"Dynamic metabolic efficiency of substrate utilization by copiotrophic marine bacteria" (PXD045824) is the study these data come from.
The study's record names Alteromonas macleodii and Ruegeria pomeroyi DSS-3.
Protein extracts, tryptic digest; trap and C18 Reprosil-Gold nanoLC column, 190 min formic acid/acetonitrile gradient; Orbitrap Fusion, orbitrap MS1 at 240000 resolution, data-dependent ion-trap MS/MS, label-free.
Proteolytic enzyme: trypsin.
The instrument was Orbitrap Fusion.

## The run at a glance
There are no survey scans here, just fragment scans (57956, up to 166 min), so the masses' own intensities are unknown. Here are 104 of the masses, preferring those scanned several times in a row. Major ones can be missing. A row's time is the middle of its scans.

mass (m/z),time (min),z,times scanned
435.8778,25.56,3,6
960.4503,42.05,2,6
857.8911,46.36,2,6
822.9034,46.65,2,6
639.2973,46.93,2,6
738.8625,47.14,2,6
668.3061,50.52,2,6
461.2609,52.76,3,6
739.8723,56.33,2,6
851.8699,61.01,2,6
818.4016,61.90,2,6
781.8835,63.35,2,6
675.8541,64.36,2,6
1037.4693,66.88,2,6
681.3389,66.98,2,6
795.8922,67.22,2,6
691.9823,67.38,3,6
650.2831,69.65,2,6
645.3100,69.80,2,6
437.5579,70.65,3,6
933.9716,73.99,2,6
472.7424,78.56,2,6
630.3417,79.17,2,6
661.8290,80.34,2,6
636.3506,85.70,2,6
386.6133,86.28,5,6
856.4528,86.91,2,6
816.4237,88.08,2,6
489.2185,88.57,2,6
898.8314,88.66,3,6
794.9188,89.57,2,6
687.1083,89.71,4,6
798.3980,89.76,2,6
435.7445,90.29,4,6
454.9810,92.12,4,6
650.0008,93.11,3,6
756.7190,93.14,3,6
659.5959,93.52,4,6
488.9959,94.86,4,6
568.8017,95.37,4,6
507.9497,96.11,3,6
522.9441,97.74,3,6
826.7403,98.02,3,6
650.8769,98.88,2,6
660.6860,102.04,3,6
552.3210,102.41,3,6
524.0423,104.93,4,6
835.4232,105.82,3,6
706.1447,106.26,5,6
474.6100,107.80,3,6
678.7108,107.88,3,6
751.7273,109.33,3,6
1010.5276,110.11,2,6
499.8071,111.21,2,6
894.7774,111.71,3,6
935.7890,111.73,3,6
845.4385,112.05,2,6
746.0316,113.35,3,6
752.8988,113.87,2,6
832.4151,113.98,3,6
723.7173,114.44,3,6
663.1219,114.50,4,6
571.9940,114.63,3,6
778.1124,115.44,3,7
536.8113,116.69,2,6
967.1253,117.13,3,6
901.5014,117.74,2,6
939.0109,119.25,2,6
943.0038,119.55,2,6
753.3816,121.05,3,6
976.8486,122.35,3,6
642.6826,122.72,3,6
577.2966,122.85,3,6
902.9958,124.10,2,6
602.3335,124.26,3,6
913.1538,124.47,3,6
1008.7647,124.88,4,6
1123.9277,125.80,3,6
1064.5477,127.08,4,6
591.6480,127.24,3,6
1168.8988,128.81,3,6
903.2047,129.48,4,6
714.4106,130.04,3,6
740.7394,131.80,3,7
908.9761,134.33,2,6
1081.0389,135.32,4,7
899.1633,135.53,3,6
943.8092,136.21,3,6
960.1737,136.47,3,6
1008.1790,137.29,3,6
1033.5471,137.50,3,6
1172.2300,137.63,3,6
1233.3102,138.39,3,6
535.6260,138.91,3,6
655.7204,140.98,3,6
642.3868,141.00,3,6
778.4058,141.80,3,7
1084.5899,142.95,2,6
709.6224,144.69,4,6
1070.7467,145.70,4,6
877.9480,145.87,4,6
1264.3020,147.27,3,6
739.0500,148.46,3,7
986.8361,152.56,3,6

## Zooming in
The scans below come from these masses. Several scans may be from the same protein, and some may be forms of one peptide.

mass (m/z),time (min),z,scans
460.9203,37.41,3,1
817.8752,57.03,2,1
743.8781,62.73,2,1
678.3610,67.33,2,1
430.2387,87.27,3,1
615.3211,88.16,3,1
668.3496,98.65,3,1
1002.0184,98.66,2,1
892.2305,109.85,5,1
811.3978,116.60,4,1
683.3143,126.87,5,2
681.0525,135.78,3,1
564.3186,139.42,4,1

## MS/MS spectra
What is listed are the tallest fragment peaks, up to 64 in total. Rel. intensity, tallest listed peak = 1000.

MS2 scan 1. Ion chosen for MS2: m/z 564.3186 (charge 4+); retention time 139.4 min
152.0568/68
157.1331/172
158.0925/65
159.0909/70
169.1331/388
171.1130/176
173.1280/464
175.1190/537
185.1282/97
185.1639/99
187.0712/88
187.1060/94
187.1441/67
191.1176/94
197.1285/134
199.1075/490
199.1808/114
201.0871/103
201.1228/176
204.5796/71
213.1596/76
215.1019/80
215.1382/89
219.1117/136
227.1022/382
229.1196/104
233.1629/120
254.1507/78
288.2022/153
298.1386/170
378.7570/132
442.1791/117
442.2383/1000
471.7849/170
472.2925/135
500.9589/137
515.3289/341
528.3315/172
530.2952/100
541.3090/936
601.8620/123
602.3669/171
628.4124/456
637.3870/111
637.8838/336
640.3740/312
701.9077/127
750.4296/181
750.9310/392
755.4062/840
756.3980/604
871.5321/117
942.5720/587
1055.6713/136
Ion assignments: y1 +R = 175.1190; y2 +L = 288.2022; y4 +NL = 515.3289; y5 +L = 628.4124; y6++ +K = 378.7570; y7 +D = 871.5321; y8 +A = 942.5720; y8++ = 471.7849; y9++ +L = 528.3315; y10++ +F = 601.8620; y11++ +A = 637.3870; y12++ +E = 701.9077; y13++ +P = 750.4296; b4 = 442.2383; b5 +V = 541.3090; b6 +V = 640.3740; b7 +D = 755.4062; y1-NH3 = 158.0925; internal LA-CO = 157.1331; internal LA = 185.1282; internal AD = 187.0712; internal DV-CO = 187.1060; internal AF-CO = 191.1176; internal PE-CO = 199.1075; internal EA = 201.0871; internal LD-CO = 201.1228; internal DV = 215.1019; internal AF = 219.1117; internal PE = 227.1022; internal LD = 229.1196; internal PEA = 298.1386; y10++ isotope = 602.3669
Proposed peptide: GRLDVVDPEAFLADKLNLLR 0.99
Source protein: Bifunctional uridylyltransferase/uridylyl-removing enzyme (glnD, Q5LWE5)

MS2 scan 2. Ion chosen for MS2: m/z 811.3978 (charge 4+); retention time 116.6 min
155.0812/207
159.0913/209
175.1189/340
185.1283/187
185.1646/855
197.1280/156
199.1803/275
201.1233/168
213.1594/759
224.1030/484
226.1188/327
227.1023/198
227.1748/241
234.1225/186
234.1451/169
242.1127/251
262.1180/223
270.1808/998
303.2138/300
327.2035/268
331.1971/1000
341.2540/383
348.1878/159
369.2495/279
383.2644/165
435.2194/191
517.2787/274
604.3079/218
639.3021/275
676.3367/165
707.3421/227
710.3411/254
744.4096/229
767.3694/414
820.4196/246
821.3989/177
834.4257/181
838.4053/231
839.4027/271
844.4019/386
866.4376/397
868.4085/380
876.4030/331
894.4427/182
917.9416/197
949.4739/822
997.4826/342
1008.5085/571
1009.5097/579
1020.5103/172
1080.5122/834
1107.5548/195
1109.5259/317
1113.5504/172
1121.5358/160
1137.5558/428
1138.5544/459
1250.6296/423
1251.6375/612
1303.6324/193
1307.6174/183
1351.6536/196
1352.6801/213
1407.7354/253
Ion assignments: no ion series assigned
Proposed peptide: no peptide assigned

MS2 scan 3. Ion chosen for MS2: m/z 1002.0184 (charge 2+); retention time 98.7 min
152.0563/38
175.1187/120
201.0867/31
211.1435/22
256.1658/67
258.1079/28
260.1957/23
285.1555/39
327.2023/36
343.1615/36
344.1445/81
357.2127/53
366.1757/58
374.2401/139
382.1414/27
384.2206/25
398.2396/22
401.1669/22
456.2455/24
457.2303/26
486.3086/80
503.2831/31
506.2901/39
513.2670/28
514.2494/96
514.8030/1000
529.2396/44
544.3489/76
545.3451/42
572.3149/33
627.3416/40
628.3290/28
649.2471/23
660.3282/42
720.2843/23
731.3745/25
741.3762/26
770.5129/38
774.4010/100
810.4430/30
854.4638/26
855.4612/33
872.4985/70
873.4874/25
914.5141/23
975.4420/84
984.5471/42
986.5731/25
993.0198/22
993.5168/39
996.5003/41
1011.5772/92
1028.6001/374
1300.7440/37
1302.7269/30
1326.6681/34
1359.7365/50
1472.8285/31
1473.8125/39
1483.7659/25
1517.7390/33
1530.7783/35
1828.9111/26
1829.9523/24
Ion assignments: y1 +R = 175.1187; y4 +PLT = 486.3086; y9 = 1028.6001; y9++ = 514.8030; y10++ +D = 572.3149; y14++ = 774.4010; b3 +AAI = 256.1658; b4 +A = 327.2023; b5 +E = 456.2455; b6 +G = 513.2670; b8 +FA = 731.3745; b10 +ED = 975.4420; b15 = 1517.7390; b18 +PLT = 1828.9111; y8-NH3 = 914.5141; y9-NH3 = 1011.5772; y9-NH3++ = 506.2901; y11-NH3++ = 628.3290; y14-NH3 = 1530.7783; parent-H2O++ = 993.0198; parent-NH3++ = 993.5168; internal AE = 201.0867; internal PL = 211.1435; internal AEG = 258.1079
Proposed peptide: AAIAEGFAEDPFAARPLTR 0.99
Source protein: Bifunctional uridylyltransferase/uridylyl-removing enzyme (glnD, Q5LWE5)

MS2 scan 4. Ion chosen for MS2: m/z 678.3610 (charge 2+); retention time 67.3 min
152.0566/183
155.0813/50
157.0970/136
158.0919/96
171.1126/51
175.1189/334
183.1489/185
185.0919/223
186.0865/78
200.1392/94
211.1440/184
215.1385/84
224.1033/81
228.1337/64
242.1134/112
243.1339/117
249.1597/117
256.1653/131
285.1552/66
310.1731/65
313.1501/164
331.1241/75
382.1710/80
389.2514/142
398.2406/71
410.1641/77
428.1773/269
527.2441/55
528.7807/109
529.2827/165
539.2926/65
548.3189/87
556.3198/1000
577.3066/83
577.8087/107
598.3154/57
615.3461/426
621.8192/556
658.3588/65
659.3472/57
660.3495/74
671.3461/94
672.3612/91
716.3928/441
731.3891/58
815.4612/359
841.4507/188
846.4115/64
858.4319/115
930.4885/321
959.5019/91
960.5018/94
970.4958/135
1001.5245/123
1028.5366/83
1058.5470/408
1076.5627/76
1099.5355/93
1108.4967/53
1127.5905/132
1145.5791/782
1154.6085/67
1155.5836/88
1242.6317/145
Ion assignments: y1 +R = 175.1189; y3 +TL = 389.2514; y5 +PE = 615.3461; y6 +T = 716.3928; y7 +V = 815.4612; y8 +D = 930.4885; y9 +A = 1001.5245; y10 +G = 1058.5470; y11 +S = 1145.5791; y12 +P = 1242.6317; y12++ = 621.8192; b2 +IP = 211.1440; y1-NH3 = 158.0919; y5-NH3 = 598.3154; a2 = 183.1489; internal PS-CO = 157.0970; internal PS = 185.0919; internal TL = 215.1385; internal PSG-H2O = 224.1033; internal PSG = 242.1134; internal PSGA = 313.1501; internal SGAD = 331.1241; internal PSGAD = 428.1773; internal PSGADV = 527.2441
Proposed peptide: IPSGADVTPETLR 0.99
Source protein: Asp/Glu/Hydantoin racemase family protein (SPO2450, Q5LQN8)
Likely co-fragmented peptide: AALEEGLDPGQVR (2+), giving b3 = 256.1653; y5 = 556.3198; y6 = 671.3461; y8 = 841.4507; y9 = 970.4958; y10 = 1099.5355

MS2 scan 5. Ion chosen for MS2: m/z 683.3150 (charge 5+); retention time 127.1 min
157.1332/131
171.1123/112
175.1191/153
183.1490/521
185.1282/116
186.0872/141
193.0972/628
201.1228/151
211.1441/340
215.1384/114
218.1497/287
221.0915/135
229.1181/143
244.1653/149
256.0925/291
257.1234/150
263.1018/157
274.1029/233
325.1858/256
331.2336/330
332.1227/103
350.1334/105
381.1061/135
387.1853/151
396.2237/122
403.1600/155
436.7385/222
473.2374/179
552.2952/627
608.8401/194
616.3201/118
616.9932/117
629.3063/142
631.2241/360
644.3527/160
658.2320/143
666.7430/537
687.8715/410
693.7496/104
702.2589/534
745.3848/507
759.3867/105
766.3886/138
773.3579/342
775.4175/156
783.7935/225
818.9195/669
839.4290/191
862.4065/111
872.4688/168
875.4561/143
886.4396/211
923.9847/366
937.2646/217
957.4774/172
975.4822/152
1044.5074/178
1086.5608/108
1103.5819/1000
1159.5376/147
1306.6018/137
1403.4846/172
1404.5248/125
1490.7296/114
Ion assignments: no ion series assigned
Proposed peptide: none found

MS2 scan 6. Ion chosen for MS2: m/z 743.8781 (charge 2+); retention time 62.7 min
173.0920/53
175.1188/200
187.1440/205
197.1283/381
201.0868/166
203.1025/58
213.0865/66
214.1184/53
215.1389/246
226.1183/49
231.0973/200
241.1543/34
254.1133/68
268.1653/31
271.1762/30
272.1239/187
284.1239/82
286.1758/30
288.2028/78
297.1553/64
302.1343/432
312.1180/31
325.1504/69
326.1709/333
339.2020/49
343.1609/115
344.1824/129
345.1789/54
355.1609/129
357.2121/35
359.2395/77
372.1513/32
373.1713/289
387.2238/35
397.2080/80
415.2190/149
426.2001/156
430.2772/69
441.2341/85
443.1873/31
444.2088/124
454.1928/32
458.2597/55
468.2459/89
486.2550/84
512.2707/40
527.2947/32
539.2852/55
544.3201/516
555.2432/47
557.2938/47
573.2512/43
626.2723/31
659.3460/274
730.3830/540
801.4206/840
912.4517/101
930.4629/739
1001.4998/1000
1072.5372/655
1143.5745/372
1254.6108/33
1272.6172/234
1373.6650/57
Ion assignments: y1 +R = 175.1188; y2 +L = 288.2028; y3 +A = 359.2395; y4 +A = 430.2772; y5 +N = 544.3201; y6 +D = 659.3460; y7 +A = 730.3830; y8 +A = 801.4206; y9 +E = 930.4629; y10 +A = 1001.4998; y11 +A = 1072.5372; y12 +A = 1143.5745; y13 +E = 1272.6172; y14 +T = 1373.6650; b2 +IT = 215.1389; b3 +E = 344.1824; b4 +A = 415.2190; b5 +A = 486.2550; b6 +A = 557.2938; y2-NH3 = 271.1762; y5-NH3 = 527.2947; y9-H2O = 912.4517; y13-H2O = 1254.6108; b2-H2O = 197.1283; b3-H2O = 326.1709; b4-H2O = 397.2080; b5-H2O = 468.2459; b6-H2O = 539.2852; a2 = 187.1440; a4 = 387.2238; a5 = 458.2597; internal EA-CO = 173.0920; internal EA = 201.0868; internal TE-CO = 203.1025; internal TE-H2O = 213.0865; internal AAA = 214.1184; internal TE = 231.0973; internal EAA-H2O = 254.1133; internal EAA = 272.1239; internal TEA-H2O = 284.1239; internal TEA = 302.1343; internal EAAA = 343.1609; internal AADN = 372.1513; internal TEAA = 373.1713
Proposed peptide: ITEAAAEAADNAALR 0.99
Source protein: Bifunctional uridylyltransferase/uridylyl-removing enzyme (glnD, Q5LWE5)

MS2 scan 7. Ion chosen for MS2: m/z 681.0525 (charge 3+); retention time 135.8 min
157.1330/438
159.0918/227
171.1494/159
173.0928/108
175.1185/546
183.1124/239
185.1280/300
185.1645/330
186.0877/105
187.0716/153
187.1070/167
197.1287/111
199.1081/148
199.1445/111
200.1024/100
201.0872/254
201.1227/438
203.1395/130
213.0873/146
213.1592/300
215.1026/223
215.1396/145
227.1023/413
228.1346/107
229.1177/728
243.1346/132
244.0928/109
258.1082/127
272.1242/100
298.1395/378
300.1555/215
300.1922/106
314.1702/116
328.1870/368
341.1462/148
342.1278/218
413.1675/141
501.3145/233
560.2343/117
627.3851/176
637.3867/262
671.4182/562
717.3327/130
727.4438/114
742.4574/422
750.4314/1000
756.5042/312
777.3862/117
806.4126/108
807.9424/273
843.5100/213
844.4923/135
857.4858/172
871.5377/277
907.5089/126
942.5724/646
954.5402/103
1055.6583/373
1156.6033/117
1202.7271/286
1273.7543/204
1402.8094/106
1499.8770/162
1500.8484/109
Compared with scan 1, the neutral mass is about 213.11 Da lighter. Shared peaks include that scan's y1, y7, y8, y11++ and y13++.
Ion assignments: y1 +R = 175.1185; y6 = 756.5042; y7 +D = 871.5377; y8 +A = 942.5724; y9 +L = 1055.6583; y10 +F = 1202.7271; y11 +A = 1273.7543; y11++ = 637.3867; y12 +E = 1402.8094; y13 +P = 1499.8770; y13++ = 750.4314; y14++ +D = 807.9424; y15++ +V = 857.4858; b2 +LD = 229.1177; b3 +V = 328.1870; a2 = 201.1227; a3 = 300.1922; internal LA-CO = 157.1330; internal VV-CO = 171.1494; internal EA-CO = 173.0928; internal LA = 185.1280; internal AD = 187.0716; internal DV-CO = 187.1070; internal PE-CO = 199.1081; internal VV = 199.1445; internal EA = 201.0872; internal DP = 213.0873; internal DV = 215.1026; internal PE = 227.1023; internal LN = 228.1346; internal PEA = 298.1395; internal LAD = 300.1555; internal DVV = 314.1702; internal DPE = 342.1278; internal DPEA = 413.1675
Proposed peptide: LDVVDPEAFLADKLNLLR 0.90
Source protein: Bifunctional uridylyltransferase/uridylyl-removing enzyme (glnD, Q5LWE5)
Likely co-fragmented peptide: VLADLEGANADQTAGINIVR (3+), giving b2 = 213.1592; y4 = 501.3145; y6 = 671.4182; y7 = 742.4574; y8 = 843.5100

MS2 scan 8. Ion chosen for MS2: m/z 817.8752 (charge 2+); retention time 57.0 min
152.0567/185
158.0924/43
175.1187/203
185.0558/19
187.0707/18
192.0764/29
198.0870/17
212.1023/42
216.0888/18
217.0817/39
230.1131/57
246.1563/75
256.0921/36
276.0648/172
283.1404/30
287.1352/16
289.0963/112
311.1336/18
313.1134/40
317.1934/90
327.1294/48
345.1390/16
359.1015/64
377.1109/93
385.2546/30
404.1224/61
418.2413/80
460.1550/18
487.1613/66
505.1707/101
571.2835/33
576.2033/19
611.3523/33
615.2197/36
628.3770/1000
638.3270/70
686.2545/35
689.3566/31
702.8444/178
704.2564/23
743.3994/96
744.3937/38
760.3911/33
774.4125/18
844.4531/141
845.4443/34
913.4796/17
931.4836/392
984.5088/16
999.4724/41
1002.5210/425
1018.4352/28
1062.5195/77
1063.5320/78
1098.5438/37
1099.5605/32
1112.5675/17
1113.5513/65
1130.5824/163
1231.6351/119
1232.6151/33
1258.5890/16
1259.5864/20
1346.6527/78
Ion assignments: y1 +R = 175.1187; y2 +A = 246.1563; y3 +A = 317.1934; y4 +T = 418.2413; y6 +PL = 628.3770; y7 +D = 743.3994; y8 +T = 844.4531; y9 +S = 931.4836; y10 +A = 1002.5210; y11 +Q = 1130.5824; y12 +T = 1231.6351; y13 +D = 1346.6527; b3 +GAC(cam) = 289.0963; b4 +D = 404.1224; b5 +T = 505.1707; y1-NH3 = 158.0924; y6-NH3 = 611.3523; y9-H2O = 913.4796; y10-H2O = 984.5088; y11-H2O = 1112.5675; y11-NH3 = 1113.5513; b5-H2O = 487.1613; b6-H2O = 615.2197; b7-H2O = 686.2545; internal TQ-H2O = 212.1023; internal DT = 217.0817; internal TQ = 230.1131; internal C(cam)D = 276.0648; internal QAS = 287.1352; internal DTQ-H2O = 327.1294; internal DTQ = 345.1390; internal C(cam)DT-H2O = 359.1015; internal C(cam)DT = 377.1109
Proposed peptide: GAC(cam)DTQASTDPLTAAR 0.99
Source protein: Asp/Glu/Hydantoin racemase family protein (SPO2450, Q5LQN8)

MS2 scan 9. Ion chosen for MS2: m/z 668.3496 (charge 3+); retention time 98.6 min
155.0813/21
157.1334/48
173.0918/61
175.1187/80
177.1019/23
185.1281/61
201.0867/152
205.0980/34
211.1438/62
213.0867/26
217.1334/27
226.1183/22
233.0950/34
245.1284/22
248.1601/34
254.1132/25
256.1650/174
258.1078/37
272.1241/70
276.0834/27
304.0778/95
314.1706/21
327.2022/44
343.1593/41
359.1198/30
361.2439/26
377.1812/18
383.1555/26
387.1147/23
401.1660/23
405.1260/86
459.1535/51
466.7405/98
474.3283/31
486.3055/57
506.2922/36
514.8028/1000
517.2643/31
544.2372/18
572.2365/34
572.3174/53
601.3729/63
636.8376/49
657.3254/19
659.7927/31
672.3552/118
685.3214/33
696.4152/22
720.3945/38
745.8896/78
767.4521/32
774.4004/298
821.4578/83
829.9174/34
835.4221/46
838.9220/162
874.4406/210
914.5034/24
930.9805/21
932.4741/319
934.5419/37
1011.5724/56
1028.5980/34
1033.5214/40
Same neutral mass as scan 3, in a different charge state and at about the same time. Recurring here: scan 3's b3, b4, y1, y4, y9, y9++, y10++ and y14++.
Ion assignments: y1 +R = 175.1187; y4 +PLT = 486.3055; y9 = 1028.5980; y9++ = 514.8028; y10++ +D = 572.3174; y11++ +E = 636.8376; y12++ +A = 672.3552; y13++ +F = 745.8896; y14++ +G = 774.4004; y15++ +E = 838.9220; y16++ +A = 874.4406; y17++ +I = 930.9805; b3 +AAI = 256.1650; b4 +A = 327.2022; y6-NH3 = 696.4152; y7-NH3 = 767.4521; y9-NH3 = 1011.5724; y9-NH3++ = 506.2922; y15-H2O++ = 829.9174; internal AI-CO = 157.1334; internal GF-CO = 177.1019; internal AI = 185.1281; internal GF = 205.0980; internal PL = 211.1438; internal DP = 213.0867; internal PF-CO = 217.1334; internal PF = 245.1284; internal AEG = 258.1078; internal IAE = 314.1706
Proposed peptide: AAIAEGFAEDPFAARPLTR 0.99
Source protein: Bifunctional uridylyltransferase/uridylyl-removing enzyme (glnD, Q5LWE5)
Likely co-fragmented peptide: EAAEIGYPLMLK (2+), giving b2 = 201.0867; b3 = 272.1241; b4 = 401.1660; y5 = 601.3729; y7 = 821.4578; y8 = 934.5419

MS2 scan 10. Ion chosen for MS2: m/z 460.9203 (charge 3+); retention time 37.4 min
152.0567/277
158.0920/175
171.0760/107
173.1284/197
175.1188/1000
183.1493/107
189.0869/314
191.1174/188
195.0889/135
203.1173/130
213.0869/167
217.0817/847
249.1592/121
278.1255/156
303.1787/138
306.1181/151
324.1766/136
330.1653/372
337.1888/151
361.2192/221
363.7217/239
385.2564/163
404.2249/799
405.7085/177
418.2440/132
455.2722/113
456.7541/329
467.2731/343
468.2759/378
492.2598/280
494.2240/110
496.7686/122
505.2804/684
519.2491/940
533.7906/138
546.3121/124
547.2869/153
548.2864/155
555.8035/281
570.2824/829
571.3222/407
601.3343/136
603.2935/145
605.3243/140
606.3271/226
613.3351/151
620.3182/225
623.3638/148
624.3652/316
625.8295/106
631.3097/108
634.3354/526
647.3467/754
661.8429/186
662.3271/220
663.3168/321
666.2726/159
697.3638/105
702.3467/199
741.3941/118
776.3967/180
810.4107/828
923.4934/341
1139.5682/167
Ion assignments: y1 +R = 175.1188; y2 +Q = 303.1787; y3 +T = 404.2249; y4 +D = 519.2491; y5 +K = 647.3467; y5++ = 324.1766; y6 +Y = 810.4107; y6++ = 405.7085; y7 +L = 923.4934; y9 +SE = 1139.5682; y9++ = 570.2824; y10++ +K = 634.3354; y1-NH3 = 158.0920; internal SEL = 330.1653
Proposed peptide: LKSELYKDTQR 0.99
Source protein: Bifunctional uridylyltransferase/uridylyl-removing enzyme (glnD, Q5LWE5)

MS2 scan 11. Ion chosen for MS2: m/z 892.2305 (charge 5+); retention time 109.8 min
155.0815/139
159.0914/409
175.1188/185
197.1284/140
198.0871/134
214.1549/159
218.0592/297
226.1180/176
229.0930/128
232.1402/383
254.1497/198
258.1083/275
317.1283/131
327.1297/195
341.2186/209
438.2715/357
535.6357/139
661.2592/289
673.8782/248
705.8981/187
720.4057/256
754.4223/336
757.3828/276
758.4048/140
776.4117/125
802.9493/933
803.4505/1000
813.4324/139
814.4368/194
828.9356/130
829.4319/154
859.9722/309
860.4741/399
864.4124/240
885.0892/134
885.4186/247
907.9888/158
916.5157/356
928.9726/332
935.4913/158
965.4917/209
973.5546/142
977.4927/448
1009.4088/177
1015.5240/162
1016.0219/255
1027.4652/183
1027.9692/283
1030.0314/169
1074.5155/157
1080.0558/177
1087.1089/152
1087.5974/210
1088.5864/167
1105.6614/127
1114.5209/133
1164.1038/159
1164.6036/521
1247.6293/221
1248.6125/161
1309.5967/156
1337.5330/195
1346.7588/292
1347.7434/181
Ion assignments: no ion series assigned
Proposed peptide: unidentified

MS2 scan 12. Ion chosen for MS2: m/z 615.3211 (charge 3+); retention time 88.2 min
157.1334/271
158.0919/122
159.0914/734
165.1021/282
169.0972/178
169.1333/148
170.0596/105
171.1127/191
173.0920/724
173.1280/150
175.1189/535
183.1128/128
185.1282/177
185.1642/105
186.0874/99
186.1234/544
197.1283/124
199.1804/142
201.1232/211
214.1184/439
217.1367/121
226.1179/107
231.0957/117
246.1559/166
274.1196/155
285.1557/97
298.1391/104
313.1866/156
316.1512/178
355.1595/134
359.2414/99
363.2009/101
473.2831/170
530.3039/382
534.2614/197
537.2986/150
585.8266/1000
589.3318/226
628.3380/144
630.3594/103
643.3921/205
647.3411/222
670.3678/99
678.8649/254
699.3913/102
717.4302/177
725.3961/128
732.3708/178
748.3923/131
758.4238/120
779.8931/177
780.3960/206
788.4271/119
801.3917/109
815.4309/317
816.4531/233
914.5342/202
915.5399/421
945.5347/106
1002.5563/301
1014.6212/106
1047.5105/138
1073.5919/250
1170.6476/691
Ion assignments: y1 +R = 175.1189; y2 +A = 246.1559; y3 +I = 359.2414; y5 +TE = 589.3318; y6 +K = 717.4302; y8 +EV = 945.5347; y9 +G = 1002.5563; y10 +A = 1073.5919; y10++ = 537.2986; y11 +P = 1170.6476; y11++ = 585.8266; y12++ +W = 678.8649; y14++ +SD = 779.8931; b2 +TA = 173.0920; y1-NH3 = 158.0919; internal PAG = 226.1179; internal LSD-H2O = 298.1391; internal LSD = 316.1512; internal PAGE = 355.1595; imm. W = 159.0914; y14++ isotope = 780.3960
Proposed peptide: TALSDWPAGEVKTEIAR 0.99
Source protein: Bifunctional uridylyltransferase/uridylyl-removing enzyme (glnD, Q5LWE5)

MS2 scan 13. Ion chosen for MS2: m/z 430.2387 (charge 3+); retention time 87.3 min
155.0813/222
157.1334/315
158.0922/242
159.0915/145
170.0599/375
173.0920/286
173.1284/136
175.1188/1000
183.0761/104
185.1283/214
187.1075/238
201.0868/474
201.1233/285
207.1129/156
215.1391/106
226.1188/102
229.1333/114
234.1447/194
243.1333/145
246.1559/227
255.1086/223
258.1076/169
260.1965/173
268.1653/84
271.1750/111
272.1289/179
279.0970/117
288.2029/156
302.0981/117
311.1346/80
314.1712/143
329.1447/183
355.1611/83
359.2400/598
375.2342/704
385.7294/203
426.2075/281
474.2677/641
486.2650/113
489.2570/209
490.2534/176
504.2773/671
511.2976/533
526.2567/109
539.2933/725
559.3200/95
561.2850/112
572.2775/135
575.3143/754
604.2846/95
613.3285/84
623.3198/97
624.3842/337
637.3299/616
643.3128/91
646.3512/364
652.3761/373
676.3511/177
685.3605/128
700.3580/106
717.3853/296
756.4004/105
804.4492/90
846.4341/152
Ion assignments: y1 +R = 175.1188; y2 +A = 246.1559; y3 +L = 359.2400; y4 +D = 474.2677; y5 +Y = 637.3299; b4 = 426.2075; b5 +L = 539.2933; b6 +L = 652.3761; y1-NH3 = 158.0922; b2-NH3 = 255.1086; a5 = 511.2976; a6 = 624.3842; internal PGL = 268.1653
Proposed peptide: DRPGLLYDLAR 0.99
Source protein: Bifunctional uridylyltransferase/uridylyl-removing enzyme (glnD, Q5LWE5)
Likely co-fragmented peptide: GAEALEAAAESIR (3+), giving b3 = 258.1076; y2 = 288.2029; b4 = 329.1447; y3 = 375.2342; y4 = 504.2773; y5 = 575.3143; y6 = 646.3512; y7 = 717.3853; y8 = 846.4341

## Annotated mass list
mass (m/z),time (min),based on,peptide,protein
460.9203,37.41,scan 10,LKSELYKDTQR,glnD
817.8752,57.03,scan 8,GAC(cam)DTQASTDPLTAAR,Asp/Glu/Hydantoin racemase family protein (Q5LQN8)
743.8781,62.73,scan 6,ITEAAAEAADNAALR,glnD
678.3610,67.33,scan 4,IPSGADVTPETLR,Asp/Glu/Hydantoin racemase family protein (Q5LQN8)
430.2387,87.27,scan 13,DRPGLLYDLAR,glnD
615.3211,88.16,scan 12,TALSDWPAGEVKTEIAR,glnD
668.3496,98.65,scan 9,AAIAEGFAEDPFAARPLTR,glnD
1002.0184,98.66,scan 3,AAIAEGFAEDPFAARPLTR,glnD
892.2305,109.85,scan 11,not assigned,-
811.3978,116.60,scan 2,not assigned,-
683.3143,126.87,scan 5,not assigned,-
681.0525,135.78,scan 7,LDVVDPEAFLADKLNLLR,glnD
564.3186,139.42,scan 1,GRLDVVDPEAFLADKLNLLR,glnD

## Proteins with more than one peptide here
- Scans 1, 3, 6, 7, 9, 10, 12 and 13: 7 peptides of Bifunctional uridylyltransferase/uridylyl-removing enzyme (glnD, Q5LWE5). These scans cover residues 11-25, 41-59, 187-197, 370-389, 656-672 and 836-846 of its 908 residues.
- Scans 4 and 8: 2 peptides of Asp/Glu/Hydantoin racemase family protein (SPO2450, Q5LQN8). These scans cover residues 49-61 and 105-120 of its 250 residues.